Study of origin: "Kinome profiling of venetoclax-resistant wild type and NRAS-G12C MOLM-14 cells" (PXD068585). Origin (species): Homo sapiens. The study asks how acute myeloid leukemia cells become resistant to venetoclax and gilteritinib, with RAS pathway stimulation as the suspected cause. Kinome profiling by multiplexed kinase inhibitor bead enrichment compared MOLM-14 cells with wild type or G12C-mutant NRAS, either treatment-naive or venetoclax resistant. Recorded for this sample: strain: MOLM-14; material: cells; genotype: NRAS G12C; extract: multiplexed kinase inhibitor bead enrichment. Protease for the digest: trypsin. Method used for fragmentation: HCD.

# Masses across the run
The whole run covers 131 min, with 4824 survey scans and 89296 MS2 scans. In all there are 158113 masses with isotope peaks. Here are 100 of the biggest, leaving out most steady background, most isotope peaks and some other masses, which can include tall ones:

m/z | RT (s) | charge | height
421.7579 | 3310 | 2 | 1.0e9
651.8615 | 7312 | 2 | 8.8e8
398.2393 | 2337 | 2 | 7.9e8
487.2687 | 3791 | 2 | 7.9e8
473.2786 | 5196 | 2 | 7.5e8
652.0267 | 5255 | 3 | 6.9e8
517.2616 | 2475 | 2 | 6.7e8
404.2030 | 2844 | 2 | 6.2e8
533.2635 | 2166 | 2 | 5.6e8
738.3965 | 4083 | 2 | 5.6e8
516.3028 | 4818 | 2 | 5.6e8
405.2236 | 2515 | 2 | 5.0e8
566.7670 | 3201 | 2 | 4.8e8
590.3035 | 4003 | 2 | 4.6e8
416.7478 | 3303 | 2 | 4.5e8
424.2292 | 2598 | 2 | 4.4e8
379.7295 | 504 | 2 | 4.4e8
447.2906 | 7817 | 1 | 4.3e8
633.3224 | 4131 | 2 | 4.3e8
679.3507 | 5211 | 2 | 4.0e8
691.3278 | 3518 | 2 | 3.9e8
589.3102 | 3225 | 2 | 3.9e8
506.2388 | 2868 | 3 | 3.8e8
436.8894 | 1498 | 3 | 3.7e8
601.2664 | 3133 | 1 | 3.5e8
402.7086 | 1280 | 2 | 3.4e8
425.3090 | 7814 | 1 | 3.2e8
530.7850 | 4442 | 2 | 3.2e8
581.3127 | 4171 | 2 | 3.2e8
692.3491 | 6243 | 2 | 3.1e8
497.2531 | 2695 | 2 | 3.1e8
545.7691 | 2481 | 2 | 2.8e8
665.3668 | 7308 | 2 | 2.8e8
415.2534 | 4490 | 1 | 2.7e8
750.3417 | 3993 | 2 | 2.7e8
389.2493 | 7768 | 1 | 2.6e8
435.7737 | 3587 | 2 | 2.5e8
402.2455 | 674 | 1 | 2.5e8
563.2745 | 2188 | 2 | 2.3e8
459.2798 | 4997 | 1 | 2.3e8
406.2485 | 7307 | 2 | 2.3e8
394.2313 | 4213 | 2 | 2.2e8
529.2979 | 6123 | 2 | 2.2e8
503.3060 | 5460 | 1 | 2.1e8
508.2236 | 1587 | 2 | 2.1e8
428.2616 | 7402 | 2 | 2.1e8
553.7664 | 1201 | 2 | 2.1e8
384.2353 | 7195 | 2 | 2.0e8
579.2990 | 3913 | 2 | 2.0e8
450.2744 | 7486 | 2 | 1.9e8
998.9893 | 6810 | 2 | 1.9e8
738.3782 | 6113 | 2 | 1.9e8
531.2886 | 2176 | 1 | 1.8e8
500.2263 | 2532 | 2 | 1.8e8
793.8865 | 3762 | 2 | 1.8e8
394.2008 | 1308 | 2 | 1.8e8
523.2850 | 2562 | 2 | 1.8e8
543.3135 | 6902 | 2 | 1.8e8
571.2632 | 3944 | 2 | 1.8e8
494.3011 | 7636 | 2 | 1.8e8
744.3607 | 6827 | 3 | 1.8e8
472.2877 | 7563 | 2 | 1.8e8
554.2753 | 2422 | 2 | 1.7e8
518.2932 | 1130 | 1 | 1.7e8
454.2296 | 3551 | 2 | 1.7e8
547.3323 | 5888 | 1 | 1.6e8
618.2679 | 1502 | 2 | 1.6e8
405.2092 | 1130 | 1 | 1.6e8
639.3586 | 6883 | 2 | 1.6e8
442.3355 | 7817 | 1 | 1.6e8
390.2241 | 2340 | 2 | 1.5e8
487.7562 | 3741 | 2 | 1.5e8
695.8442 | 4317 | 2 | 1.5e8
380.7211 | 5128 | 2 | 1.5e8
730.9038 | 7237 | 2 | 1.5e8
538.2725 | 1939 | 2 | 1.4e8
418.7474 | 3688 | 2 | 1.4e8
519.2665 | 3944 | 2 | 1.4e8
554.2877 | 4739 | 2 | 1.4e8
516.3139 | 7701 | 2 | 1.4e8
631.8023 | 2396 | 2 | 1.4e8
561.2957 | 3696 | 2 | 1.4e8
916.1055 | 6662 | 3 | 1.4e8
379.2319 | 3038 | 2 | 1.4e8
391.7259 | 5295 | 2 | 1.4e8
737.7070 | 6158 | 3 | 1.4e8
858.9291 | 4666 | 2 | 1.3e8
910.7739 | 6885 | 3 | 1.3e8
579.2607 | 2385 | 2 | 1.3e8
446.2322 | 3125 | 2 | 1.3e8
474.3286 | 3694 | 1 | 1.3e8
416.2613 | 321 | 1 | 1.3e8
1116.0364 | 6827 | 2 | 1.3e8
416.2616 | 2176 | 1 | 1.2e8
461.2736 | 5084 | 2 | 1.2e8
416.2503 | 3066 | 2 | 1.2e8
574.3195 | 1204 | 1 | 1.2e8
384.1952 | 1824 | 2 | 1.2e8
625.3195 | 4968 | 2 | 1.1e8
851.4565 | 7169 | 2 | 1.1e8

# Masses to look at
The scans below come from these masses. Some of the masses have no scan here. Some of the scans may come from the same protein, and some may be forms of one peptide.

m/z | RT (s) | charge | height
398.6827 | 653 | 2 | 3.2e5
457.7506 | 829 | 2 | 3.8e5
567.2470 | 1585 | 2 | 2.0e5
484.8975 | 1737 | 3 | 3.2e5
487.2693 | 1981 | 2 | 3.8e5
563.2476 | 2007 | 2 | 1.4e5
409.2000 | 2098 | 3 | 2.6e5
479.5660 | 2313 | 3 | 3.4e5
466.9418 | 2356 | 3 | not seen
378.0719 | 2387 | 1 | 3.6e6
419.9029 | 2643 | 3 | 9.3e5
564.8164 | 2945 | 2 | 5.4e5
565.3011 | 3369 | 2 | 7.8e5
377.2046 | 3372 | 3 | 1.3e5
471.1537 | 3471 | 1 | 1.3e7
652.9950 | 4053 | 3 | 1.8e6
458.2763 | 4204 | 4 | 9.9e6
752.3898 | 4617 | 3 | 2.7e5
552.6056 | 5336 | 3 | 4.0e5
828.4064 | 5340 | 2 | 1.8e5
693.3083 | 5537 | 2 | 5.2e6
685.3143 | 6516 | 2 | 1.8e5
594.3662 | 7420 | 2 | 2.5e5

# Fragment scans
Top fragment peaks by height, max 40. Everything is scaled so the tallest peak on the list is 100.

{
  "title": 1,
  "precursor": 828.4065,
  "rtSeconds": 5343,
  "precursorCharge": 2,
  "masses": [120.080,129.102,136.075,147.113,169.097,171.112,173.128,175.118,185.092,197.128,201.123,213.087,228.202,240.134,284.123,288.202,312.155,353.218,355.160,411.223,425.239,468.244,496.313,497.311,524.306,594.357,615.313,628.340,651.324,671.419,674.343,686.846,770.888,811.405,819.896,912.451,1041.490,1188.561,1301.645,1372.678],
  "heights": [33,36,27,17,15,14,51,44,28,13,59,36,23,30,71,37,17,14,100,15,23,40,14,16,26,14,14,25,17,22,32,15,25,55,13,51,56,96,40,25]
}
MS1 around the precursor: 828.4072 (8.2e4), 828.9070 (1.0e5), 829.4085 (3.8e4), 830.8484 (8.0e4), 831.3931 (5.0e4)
Ions assigned:
| m/z | ion |
|---|---|
| 175.12 | y1 |
| 288.20 | y2 |
| 674.34 | y6 |
| 811.41 | y7 |
| 912.45 | y8 |
| 1041.49 | y9 |
| 1188.56 | y10 |
| 1301.65 | y11 |
| 651.32 | y11++ |
| 1372.68 | y12 |
| 686.85 | y12++ |
| 770.89 | y14++ |
| 213.09 | b2 |
| 284.12 | b3 |
| 355.16 | b4 |
| 468.24 | b5 |
| 615.31 | b6 |
| 185.09 | a2 |
| 819.90 | precursor-NH3++ |
| 169.10 | int PA |
| 240.13 | int PAA |
| 353.22 | int PAAL |
| 120.08 | F immonium |
Best candidate: DPAALFETHGAEEIR - firm, 99%

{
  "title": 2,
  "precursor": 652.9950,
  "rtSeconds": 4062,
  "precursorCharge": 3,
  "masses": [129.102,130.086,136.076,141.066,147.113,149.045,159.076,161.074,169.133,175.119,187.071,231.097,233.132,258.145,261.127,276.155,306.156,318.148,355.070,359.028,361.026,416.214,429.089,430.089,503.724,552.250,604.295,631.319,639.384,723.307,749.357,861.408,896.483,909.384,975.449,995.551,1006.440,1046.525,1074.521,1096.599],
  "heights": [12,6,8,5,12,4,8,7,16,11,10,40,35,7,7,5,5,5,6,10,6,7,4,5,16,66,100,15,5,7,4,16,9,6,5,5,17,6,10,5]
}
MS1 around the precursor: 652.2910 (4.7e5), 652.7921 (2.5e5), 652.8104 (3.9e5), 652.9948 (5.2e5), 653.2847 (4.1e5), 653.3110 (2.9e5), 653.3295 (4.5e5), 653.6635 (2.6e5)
Ions assigned:
| m/z | ion |
|---|---|
| 147.11 | y1 |
| 1006.44 | y8 |
| 503.72 | y8++ |
| 552.25 | y9++ |
| 258.15 | b2 |
| 129.10 | y1-H2O |
| 130.09 | y1-NH3 |
Best candidate: KEQLLELPEQQEGHLK and a calcium ion in place of two protons (+37.947 Da), position not fixed by the fragments - tentative, 40%

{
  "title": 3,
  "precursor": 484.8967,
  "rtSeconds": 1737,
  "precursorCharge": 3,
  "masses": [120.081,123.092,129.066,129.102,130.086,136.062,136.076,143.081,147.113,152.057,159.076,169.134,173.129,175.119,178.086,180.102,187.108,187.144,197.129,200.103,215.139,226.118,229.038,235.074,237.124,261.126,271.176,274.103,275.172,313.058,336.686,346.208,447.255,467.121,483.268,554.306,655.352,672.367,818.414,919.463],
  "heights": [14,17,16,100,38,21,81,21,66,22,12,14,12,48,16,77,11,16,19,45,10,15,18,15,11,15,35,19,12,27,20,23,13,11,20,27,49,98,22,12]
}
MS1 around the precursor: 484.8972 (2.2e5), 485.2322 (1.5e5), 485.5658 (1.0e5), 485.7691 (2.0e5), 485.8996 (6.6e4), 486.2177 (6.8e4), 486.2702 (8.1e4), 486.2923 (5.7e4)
Ions assigned:
| m/z | ion |
|---|---|
| 147.11 | y1 |
| 275.17 | y3 |
| 346.21 | y4 |
| 483.27 | y5 |
| 554.31 | y6 |
| 655.35 | y7 |
| 818.41 | y8 |
| 919.46 | y9 |
| 261.13 | b2 |
| 129.10 | y1-H2O |
| 130.09 | y1-NH3 |
| 197.13 | b2-CH4SO |
| 200.10 | int AGA |
| 274.10 | int TGD |
| 136.08 | Y immonium |
Best candidate: LM(+15.99)TGDTYTAHAGAK - firm, 99%

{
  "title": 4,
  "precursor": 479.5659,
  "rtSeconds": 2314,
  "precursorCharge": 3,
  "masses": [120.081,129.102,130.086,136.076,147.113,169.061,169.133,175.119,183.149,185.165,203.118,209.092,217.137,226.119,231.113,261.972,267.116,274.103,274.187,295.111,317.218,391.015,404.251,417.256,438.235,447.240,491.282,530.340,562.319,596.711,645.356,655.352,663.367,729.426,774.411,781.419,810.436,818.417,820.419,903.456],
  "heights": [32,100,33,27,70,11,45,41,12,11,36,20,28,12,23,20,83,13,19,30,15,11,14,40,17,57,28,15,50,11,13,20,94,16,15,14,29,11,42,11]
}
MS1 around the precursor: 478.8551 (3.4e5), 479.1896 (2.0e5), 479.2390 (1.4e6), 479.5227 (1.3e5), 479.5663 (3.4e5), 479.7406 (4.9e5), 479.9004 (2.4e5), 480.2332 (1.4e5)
Compared with scan 3, this peptide measures about 15.99 Da lighter. Recurring here: that scan's y1, y7 and y8.
Ions assigned:
| m/z | ion |
|---|---|
| 147.11 | y1 |
| 655.35 | y7 |
| 818.42 | y8 |
| 129.10 | y1-H2O |
| 130.09 | y1-NH3 |
| 217.14 | a2 |
| 136.08 | Y immonium |
Best candidate: LMTGDTYTAHAGAK - tentative, 60%
Probable co-eluting peptide: M(+15.99)FTASSGIK (2+, m/z 479.24): b2 295.11, y3 317.22, y4 404.25, y5 491.28, y6 562.32, y7 663.37, y8 810.44

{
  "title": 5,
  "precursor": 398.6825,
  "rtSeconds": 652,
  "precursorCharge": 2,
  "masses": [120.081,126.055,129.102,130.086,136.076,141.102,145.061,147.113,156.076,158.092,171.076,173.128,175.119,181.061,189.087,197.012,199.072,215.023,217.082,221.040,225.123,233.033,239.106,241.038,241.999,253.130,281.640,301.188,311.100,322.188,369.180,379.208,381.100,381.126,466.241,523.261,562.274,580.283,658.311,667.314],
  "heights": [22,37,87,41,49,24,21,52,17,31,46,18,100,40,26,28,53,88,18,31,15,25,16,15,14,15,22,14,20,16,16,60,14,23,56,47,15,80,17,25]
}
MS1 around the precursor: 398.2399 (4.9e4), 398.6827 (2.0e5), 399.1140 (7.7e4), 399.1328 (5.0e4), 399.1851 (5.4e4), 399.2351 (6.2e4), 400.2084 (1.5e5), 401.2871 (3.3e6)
Ions assigned:
| m/z | ion |
|---|---|
| 175.12 | y1 |
| 322.19 | y2 |
| 379.21 | y3 |
| 466.24 | y4 |
| 523.26 | y5 |
| 580.28 | y6 |
| 667.31 | y7 |
| 217.08 | b2 |
| 158.09 | y1-NH3 |
| 253.13 | y5-H2O++ |
| 562.27 | y6-H2O |
| 281.64 | y6-H2O++ |
| 199.07 | b2-H2O |
| 189.09 | a2 |
| 145.06 | int SG |
| 120.08 | F immonium |
Best candidate: ESGGSGFR - firm, 99%

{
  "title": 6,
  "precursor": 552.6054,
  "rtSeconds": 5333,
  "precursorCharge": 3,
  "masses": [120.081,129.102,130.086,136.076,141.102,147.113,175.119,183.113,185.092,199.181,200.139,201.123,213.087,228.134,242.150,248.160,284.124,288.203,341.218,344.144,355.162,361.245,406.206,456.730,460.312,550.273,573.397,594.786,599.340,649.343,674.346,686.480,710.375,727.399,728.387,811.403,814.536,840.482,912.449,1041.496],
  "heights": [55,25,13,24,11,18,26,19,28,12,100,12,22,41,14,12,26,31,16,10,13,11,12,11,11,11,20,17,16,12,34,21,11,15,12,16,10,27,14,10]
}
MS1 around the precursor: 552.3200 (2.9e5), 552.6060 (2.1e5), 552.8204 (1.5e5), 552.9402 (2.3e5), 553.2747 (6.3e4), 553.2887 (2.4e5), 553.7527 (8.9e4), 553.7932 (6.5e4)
Same neutral mass as scan 1, at another charge and at about the same time. Shared peaks include that scan's b3, b4, y1, y2, y6, y7, y8 and y9.
Ions assigned:
| m/z | ion |
|---|---|
| 175.12 | y1 |
| 288.20 | y2 |
| 674.35 | y6 |
| 811.40 | y7 |
| 406.21 | y7++ |
| 912.45 | y8 |
| 456.73 | y8++ |
| 1041.50 | y9 |
| 594.79 | y10++ |
| 213.09 | b2 |
| 284.12 | b3 |
| 355.16 | b4 |
| 185.09 | a2 |
| 120.08 | F immonium |
Best candidate: DPAALFETHGAEEIR - firm, 99%

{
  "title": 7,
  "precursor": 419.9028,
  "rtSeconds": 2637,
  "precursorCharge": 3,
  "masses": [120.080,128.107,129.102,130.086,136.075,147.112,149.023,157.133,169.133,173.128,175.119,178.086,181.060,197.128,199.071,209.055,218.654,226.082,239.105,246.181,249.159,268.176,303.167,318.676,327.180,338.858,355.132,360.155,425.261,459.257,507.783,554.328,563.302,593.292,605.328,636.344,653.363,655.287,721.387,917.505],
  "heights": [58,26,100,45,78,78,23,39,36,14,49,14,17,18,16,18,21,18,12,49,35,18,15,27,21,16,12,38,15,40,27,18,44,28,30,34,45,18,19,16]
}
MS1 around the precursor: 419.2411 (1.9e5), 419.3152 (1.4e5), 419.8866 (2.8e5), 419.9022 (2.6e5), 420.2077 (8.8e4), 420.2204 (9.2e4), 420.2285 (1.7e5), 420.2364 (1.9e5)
Ions assigned:
| m/z | ion |
|---|---|
| 147.11 | y1 |
| 246.18 | y2 |
| 605.33 | y5 |
| 303.17 | y5++ |
| 129.10 | y1-H2O |
| 130.09 | y1-NH3 |
| 268.18 | b2-NH3 |
| 636.34 | b6-NH3 |
| 318.68 | b6-NH3++ |
| 360.16 | int DPF |
| 120.08 | F immonium |
Best candidate: KRPVGDPFDVK - good, 90%

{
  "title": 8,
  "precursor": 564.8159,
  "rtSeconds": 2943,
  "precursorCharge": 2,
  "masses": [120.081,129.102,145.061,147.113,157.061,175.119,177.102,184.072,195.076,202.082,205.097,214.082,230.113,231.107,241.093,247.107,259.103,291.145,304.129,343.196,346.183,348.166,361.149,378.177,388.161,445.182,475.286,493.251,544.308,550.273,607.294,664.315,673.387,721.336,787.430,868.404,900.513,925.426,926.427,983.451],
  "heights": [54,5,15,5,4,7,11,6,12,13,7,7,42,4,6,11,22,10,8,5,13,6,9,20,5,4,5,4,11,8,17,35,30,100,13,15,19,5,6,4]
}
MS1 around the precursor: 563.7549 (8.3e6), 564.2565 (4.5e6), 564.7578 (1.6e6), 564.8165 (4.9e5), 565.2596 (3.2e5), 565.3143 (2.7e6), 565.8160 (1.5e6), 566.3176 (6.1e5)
Ions assigned:
| m/z | ion |
|---|---|
| 147.11 | y1 |
| 544.31 | y5 |
| 230.11 | b2 |
| 129.10 | y1-H2O |
Best candidate: TQEIIPTQAK - good, 90%
Probable co-eluting peptide: TQLNPTSLQK (2+, m/z 565.31): b3 343.20, y4 475.29, y6 673.39, y7 787.43, y8 900.51

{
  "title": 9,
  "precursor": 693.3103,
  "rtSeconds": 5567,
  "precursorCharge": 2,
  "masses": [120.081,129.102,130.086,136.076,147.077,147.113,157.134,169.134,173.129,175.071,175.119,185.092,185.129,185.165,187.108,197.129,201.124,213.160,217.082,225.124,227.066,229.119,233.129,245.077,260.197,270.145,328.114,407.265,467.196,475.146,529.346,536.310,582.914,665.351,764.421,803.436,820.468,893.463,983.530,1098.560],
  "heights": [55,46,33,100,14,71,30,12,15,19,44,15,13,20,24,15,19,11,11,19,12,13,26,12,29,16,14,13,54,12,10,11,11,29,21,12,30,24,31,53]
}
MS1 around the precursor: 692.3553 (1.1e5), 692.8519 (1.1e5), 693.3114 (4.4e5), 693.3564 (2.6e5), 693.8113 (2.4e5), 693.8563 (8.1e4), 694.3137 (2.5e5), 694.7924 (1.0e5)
Ions assigned:
| m/z | ion |
|---|---|
| 147.11 | y1 |
| 260.20 | y2 |
| 407.27 | y3 |
| 536.31 | y4 |
| 665.35 | y5 |
| 764.42 | y6 |
| 893.46 | y7 |
| 245.08 | b2 |
| 129.10 | y1-H2O |
| 130.09 | y1-NH3 |
| 227.07 | b2-H2O |
| 328.11 | b3-H2O |
| 475.15 | b4-H2O |
| 217.08 | a2 |
| 120.08 | F immonium |
Best candidate: EDTM(+15.99)EVEEFLK - firm, 99%
Probable co-eluting peptide: SSIDYQYQLLR (2+, m/z 693.36): b2 175.07, y1 175.12, y4 529.35, y6 820.47, y7 983.53, y8 1098.56

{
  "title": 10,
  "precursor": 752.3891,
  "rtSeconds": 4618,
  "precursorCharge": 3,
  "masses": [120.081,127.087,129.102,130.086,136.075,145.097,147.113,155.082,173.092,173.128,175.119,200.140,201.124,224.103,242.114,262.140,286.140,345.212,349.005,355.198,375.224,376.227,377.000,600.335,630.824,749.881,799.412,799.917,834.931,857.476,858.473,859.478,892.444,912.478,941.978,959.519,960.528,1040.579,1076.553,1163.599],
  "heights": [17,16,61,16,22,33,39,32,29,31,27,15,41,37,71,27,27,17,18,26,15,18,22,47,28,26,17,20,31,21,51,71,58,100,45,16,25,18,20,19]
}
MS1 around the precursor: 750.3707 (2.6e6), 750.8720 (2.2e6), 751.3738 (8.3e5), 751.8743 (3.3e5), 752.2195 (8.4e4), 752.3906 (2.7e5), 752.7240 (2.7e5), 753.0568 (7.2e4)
Ions assigned:
| m/z | ion |
|---|---|
| 147.11 | y1 |
| 600.34 | y6 |
| 912.48 | y9 |
| 1040.58 | y10 |
| 749.88 | y15++ |
| 799.41 | y16++ |
| 834.93 | y17++ |
| 892.44 | y18++ |
| 941.98 | y19++ |
| 173.09 | b2 |
| 129.10 | y1-H2O |
| 130.09 | y1-NH3 |
| 155.08 | b2-H2O |
| 242.11 | b3-H2O |
| 355.20 | b4-H2O |
| 145.10 | a2 |
| 173.13 | int SL-CO |
| 200.14 | int AK |
| 201.12 | int SL |
| 286.14 | int VDA |
| 799.92 | y16++ 13C |
Best candidate: ATSLVDAVNSDAAKPSQPGEGLK - good, 90%

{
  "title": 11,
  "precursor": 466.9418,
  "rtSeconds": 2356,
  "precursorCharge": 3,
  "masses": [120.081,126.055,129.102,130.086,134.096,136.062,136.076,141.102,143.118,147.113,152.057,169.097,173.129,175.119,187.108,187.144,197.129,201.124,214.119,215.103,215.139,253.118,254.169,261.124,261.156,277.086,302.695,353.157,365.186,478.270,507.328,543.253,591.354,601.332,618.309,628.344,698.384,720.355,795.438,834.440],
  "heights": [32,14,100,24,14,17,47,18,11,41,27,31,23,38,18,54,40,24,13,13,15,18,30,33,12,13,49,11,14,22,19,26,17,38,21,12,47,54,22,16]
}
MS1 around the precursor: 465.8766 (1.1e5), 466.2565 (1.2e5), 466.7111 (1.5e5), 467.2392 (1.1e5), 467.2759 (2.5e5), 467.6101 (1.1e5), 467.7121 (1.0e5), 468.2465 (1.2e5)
Ions assigned:
| m/z | ion |
|---|---|
| 147.11 | y1 |
| 601.33 | y7 |
| 698.38 | y8 |
| 795.44 | y9 |
| 507.33 | b5 |
| 254.17 | b5++ |
| 302.70 | b6++ |
| 129.10 | y1-H2O |
| 130.09 | y1-NH3 |
| 187.11 | y2-NH3 |
| 197.13 | b4-NH3++ |
Best candidate: LKPAPPPPPAASAGK - good, 90%

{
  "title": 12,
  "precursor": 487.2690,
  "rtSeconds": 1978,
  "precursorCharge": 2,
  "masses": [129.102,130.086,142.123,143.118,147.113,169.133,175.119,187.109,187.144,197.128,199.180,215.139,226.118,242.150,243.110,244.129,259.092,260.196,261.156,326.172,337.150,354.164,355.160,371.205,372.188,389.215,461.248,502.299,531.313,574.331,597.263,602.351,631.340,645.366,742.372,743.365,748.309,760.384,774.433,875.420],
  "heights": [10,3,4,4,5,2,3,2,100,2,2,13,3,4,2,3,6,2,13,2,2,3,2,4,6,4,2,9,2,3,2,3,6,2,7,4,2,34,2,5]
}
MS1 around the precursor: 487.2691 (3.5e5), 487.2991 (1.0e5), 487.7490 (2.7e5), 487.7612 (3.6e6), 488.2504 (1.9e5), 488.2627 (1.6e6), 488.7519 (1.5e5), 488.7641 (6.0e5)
Ions assigned:
| m/z | ion |
|---|---|
| 147.11 | y1 |
| 260.20 | y2 |
| 531.31 | y5 |
| 602.35 | y6 |
| 774.43 | y8 |
| 372.19 | b4 |
| 129.10 | y1-H2O |
| 130.09 | y1-NH3 |
| 355.16 | b4-NH3 |
| 597.26 | b7-H2O |
Best candidate: QATAAGDVIK - good, 90%

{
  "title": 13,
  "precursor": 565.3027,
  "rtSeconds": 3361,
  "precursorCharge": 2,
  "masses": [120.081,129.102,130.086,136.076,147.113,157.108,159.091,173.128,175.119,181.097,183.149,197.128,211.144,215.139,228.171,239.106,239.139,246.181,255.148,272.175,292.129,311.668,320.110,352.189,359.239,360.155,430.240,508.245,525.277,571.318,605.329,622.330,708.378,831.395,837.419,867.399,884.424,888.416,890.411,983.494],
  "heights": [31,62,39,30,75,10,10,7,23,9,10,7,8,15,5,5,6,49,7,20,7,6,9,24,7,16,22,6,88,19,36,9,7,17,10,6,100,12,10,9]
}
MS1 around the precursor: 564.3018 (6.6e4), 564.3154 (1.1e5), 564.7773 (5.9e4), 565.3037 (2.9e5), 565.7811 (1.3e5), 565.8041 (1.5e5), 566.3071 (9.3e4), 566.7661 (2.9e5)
Relative to scan 7, this peptide measures about 128.10 Da lighter. Shared peaks include that scan's y1, y2 and y5.
Ions assigned:
| m/z | ion |
|---|---|
| 147.11 | y1 |
| 246.18 | y2 |
| 605.33 | y5 |
| 525.28 | b5 |
| 622.33 | b6 |
| 311.67 | b6++ |
| 884.42 | b8 |
| 983.49 | b9 |
| 129.10 | y1-H2O |
| 130.09 | y1-NH3 |
| 228.17 | y2-H2O |
| 508.25 | b5-NH3 |
| 867.40 | b8-NH3 |
| 197.13 | int PV |
| 360.16 | int DPF |
| 120.08 | F immonium |
Best candidate: RPVGDPFDVK - good, 90%

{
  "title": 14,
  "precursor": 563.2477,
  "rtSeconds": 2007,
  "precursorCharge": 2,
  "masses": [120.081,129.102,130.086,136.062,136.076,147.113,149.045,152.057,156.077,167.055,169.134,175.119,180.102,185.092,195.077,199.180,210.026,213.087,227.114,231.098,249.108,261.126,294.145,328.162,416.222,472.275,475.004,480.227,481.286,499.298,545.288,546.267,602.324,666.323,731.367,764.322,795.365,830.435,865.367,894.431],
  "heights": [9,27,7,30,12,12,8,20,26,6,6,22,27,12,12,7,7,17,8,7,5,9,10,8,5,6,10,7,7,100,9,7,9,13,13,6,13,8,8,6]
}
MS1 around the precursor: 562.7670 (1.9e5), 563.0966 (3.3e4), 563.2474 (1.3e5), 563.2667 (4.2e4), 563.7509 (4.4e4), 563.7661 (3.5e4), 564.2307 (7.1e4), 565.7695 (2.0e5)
Compared with scan 3, the neutral mass is about 327.19 Da lighter. The peaks in common include scan 3's b2. Shifted by that mass: that scan's y5 to 156.08 (y1 here), y6 to 227.11 (y2 here), y7 to 328.16 (y3 here).
Ions assigned:
| m/z | ion |
|---|---|
| 156.08 | y1 |
| 227.11 | y2 |
| 328.16 | y3 |
| 764.32 | y7 |
| 865.37 | y8 |
| 261.13 | b2 |
| 136.08 | Y immonium |
Best candidate: LM(+15.99)TGDTYTAH - good, 85%

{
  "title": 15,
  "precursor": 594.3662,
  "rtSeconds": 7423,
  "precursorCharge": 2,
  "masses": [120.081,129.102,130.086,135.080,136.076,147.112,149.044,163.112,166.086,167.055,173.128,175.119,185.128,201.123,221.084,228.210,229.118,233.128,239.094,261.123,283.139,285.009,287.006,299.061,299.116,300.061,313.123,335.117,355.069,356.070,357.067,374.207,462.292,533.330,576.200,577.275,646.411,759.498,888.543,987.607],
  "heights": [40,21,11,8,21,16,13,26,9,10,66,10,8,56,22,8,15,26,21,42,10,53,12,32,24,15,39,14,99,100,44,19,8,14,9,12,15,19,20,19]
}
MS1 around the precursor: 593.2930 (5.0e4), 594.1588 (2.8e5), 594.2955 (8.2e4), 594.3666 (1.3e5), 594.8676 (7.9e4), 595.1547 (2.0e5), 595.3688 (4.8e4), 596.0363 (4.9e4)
Ions assigned:
| m/z | ion |
|---|---|
| 147.11 | y1 |
| 462.29 | y4 |
| 533.33 | y5 |
| 646.41 | y6 |
| 759.50 | y7 |
| 888.54 | y8 |
| 987.61 | y9 |
| 201.12 | b2 |
| 129.10 | y1-H2O |
| 130.09 | y1-NH3 |
| 173.13 | a2 |
Best candidate: SLVELLATTLK - firm, 99%

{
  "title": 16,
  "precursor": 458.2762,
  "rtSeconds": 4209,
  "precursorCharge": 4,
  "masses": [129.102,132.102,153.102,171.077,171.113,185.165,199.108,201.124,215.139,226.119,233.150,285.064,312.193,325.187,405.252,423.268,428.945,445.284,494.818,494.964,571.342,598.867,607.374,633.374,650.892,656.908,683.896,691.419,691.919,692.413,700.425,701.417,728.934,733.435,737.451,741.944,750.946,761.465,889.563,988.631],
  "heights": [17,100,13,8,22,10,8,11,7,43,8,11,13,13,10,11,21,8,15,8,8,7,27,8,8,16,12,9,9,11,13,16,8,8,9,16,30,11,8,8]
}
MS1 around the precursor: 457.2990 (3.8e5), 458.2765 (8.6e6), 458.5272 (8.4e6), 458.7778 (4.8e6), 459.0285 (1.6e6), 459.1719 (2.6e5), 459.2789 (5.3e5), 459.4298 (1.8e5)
Ions assigned: none
Best candidate: unassigned

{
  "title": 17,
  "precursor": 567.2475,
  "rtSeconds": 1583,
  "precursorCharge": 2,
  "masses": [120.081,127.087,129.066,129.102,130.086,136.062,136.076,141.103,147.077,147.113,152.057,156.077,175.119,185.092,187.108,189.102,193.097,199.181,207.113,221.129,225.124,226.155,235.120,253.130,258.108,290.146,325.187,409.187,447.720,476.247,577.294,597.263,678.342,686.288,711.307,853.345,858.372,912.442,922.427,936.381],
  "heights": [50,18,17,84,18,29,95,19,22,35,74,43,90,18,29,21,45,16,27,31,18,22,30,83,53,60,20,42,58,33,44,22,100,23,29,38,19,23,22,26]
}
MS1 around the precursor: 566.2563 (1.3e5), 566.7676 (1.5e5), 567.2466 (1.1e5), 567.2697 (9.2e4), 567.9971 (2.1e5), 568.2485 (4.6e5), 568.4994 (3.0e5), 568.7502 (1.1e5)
Ions assigned:
| m/z | ion |
|---|---|
| 156.08 | y1 |
| 253.13 | y2 |
| 597.26 | y5 |
| 711.31 | y6 |
| 858.37 | y7 |
| 235.12 | y2-H2O |
| 258.11 | b3-H2O |
| 147.08 | a2 |
| 120.08 | F immonium |
Best candidate: SSTFNSQEPH - firm, 99%

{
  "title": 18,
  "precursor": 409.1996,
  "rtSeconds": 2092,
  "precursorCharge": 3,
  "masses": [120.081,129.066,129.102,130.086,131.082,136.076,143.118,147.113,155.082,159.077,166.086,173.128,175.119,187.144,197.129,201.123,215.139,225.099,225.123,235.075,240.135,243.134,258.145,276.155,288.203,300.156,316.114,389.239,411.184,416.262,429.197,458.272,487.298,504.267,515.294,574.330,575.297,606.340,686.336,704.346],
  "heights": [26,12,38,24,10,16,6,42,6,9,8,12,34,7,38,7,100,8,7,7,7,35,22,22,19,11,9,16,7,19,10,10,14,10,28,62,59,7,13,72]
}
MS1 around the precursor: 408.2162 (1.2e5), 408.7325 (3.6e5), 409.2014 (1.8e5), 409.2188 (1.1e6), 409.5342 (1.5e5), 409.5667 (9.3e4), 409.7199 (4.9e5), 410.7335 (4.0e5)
Ions assigned:
| m/z | ion |
|---|---|
| 175.12 | y1 |
| 458.27 | y4 |
| 515.29 | y5 |
| 225.10 | b2 |
| 136.08 | Y immonium |
Best candidate: HSWYHGPVSR - good, 90%

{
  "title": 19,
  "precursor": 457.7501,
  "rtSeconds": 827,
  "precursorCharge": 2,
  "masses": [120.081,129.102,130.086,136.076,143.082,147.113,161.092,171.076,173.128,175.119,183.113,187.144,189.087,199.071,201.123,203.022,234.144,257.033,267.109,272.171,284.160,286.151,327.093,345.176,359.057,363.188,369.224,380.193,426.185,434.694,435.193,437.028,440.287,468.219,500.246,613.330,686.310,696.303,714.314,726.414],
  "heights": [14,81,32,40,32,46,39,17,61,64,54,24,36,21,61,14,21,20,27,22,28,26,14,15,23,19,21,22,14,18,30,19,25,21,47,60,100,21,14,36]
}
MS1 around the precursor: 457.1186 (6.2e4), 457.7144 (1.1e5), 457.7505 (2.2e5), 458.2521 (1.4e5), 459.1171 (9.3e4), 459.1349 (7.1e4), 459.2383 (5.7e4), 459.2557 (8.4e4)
Ions assigned:
| m/z | ion |
|---|---|
| 147.11 | y1 |
| 234.14 | y2 |
| 363.19 | y3 |
| 500.25 | y4 |
| 613.33 | y5 |
| 726.41 | y6 |
| 189.09 | b2 |
| 129.10 | y1-H2O |
| 130.09 | y1-NH3 |
| 345.18 | y3-H2O |
| 171.08 | b2-H2O |
| 284.16 | b3-H2O |
| 161.09 | a2 |
| 380.19 | int LHE |
Best candidate: STILHESK - firm, 99%

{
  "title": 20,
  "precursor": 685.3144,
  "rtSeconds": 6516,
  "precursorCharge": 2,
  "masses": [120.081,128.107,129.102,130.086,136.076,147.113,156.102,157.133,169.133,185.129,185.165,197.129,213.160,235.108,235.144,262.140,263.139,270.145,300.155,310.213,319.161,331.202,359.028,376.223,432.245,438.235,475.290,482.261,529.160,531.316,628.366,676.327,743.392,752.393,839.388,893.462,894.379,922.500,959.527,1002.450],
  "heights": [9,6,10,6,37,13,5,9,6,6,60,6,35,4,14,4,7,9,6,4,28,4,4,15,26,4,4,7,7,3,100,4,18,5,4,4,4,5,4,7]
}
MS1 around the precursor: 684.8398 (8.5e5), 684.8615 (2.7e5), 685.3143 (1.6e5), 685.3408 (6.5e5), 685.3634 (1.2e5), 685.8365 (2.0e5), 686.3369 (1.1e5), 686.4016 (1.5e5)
Ions assigned:
| m/z | ion |
|---|---|
| 147.11 | y1 |
| 893.46 | y7 |
| 129.10 | y1-H2O |
| 130.09 | y1-NH3 |
| 438.24 | y7-H2O++ |
| 120.08 | F immonium |
Best candidate: EDTMEVEEFLK - tentative, 60%

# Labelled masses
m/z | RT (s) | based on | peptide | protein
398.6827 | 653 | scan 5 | ESGGSGFR | ABL1
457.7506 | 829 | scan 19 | STILHESK | COG1
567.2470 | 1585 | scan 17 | SSTFNSQEPH | COG1
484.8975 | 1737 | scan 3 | LM(+15.99)TGDTYTAHAGAK | ABL1 (or a close relative)
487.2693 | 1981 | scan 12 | QATAAGDVIK | UQCRC2
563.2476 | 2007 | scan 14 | LM(+15.99)TGDTYTAH | ABL1 (or a close relative)
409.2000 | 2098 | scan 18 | HSWYHGPVSR | ABL1 (or a close relative)
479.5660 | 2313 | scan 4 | LMTGDTYTAHAGAK (uncertain) | ABL1 (or a close relative), if the peptide is right
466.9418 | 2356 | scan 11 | LKPAPPPPPAASAGK | ABL1
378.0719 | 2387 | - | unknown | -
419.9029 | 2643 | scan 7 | KRPVGDPFDVK | ALDH1A3
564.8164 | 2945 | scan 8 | TQEIIPTQAK | COG1
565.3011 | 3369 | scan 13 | RPVGDPFDVK | ALDH1A3
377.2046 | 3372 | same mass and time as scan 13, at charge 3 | RPVGDPFDVK | ALDH1A3
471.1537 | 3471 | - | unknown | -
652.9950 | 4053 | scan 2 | KEQLLELPEQQEGHLK with a calcium ion in place of two protons (+37.947 Da); the site is not settled (only a guess) | IVL, if the peptide is right
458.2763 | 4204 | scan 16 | unknown | -
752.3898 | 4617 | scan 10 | ATSLVDAVNSDAAKPSQPGEGLK | ABL1
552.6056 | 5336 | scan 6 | DPAALFETHGAEEIR | COG1
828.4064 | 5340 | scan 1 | DPAALFETHGAEEIR | COG1
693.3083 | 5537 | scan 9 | EDTM(+15.99)EVEEFLK | ABL1 (or a close relative)
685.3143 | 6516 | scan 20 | EDTMEVEEFLK (uncertain) | ABL1 (or a close relative), if the peptide is right
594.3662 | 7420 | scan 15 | SLVELLATTLK | COG1

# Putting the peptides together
- Scans 1, 6, 8, 15, 17 and 19: 5 peptides of Conserved oligomeric Golgi complex subunit 1 (COG1, Q8WTW3). These scans cover residues 17-31, 188-195, 257-267, 657-666 and 890-899 of its 980 residues.
- Scans 3, 5, 9, 10, 11, 14 and 18: 7 peptides of Tyrosine-protein kinase ABL1 (ABL1, P00519). These scans cover residues 125-134, 275-285, 387-400, 675-682, 895-909 and 934-956 of its 1130 residues. 4 of the peptides could also come from a close relative. Scans 4 and 20 may belong here too.
- Scans 7 and 13: 2 peptides of Retinaldehyde dehydrogenase 3 (ALDH1A3, P47895). These scans cover residues 340-350 of its 512 residues.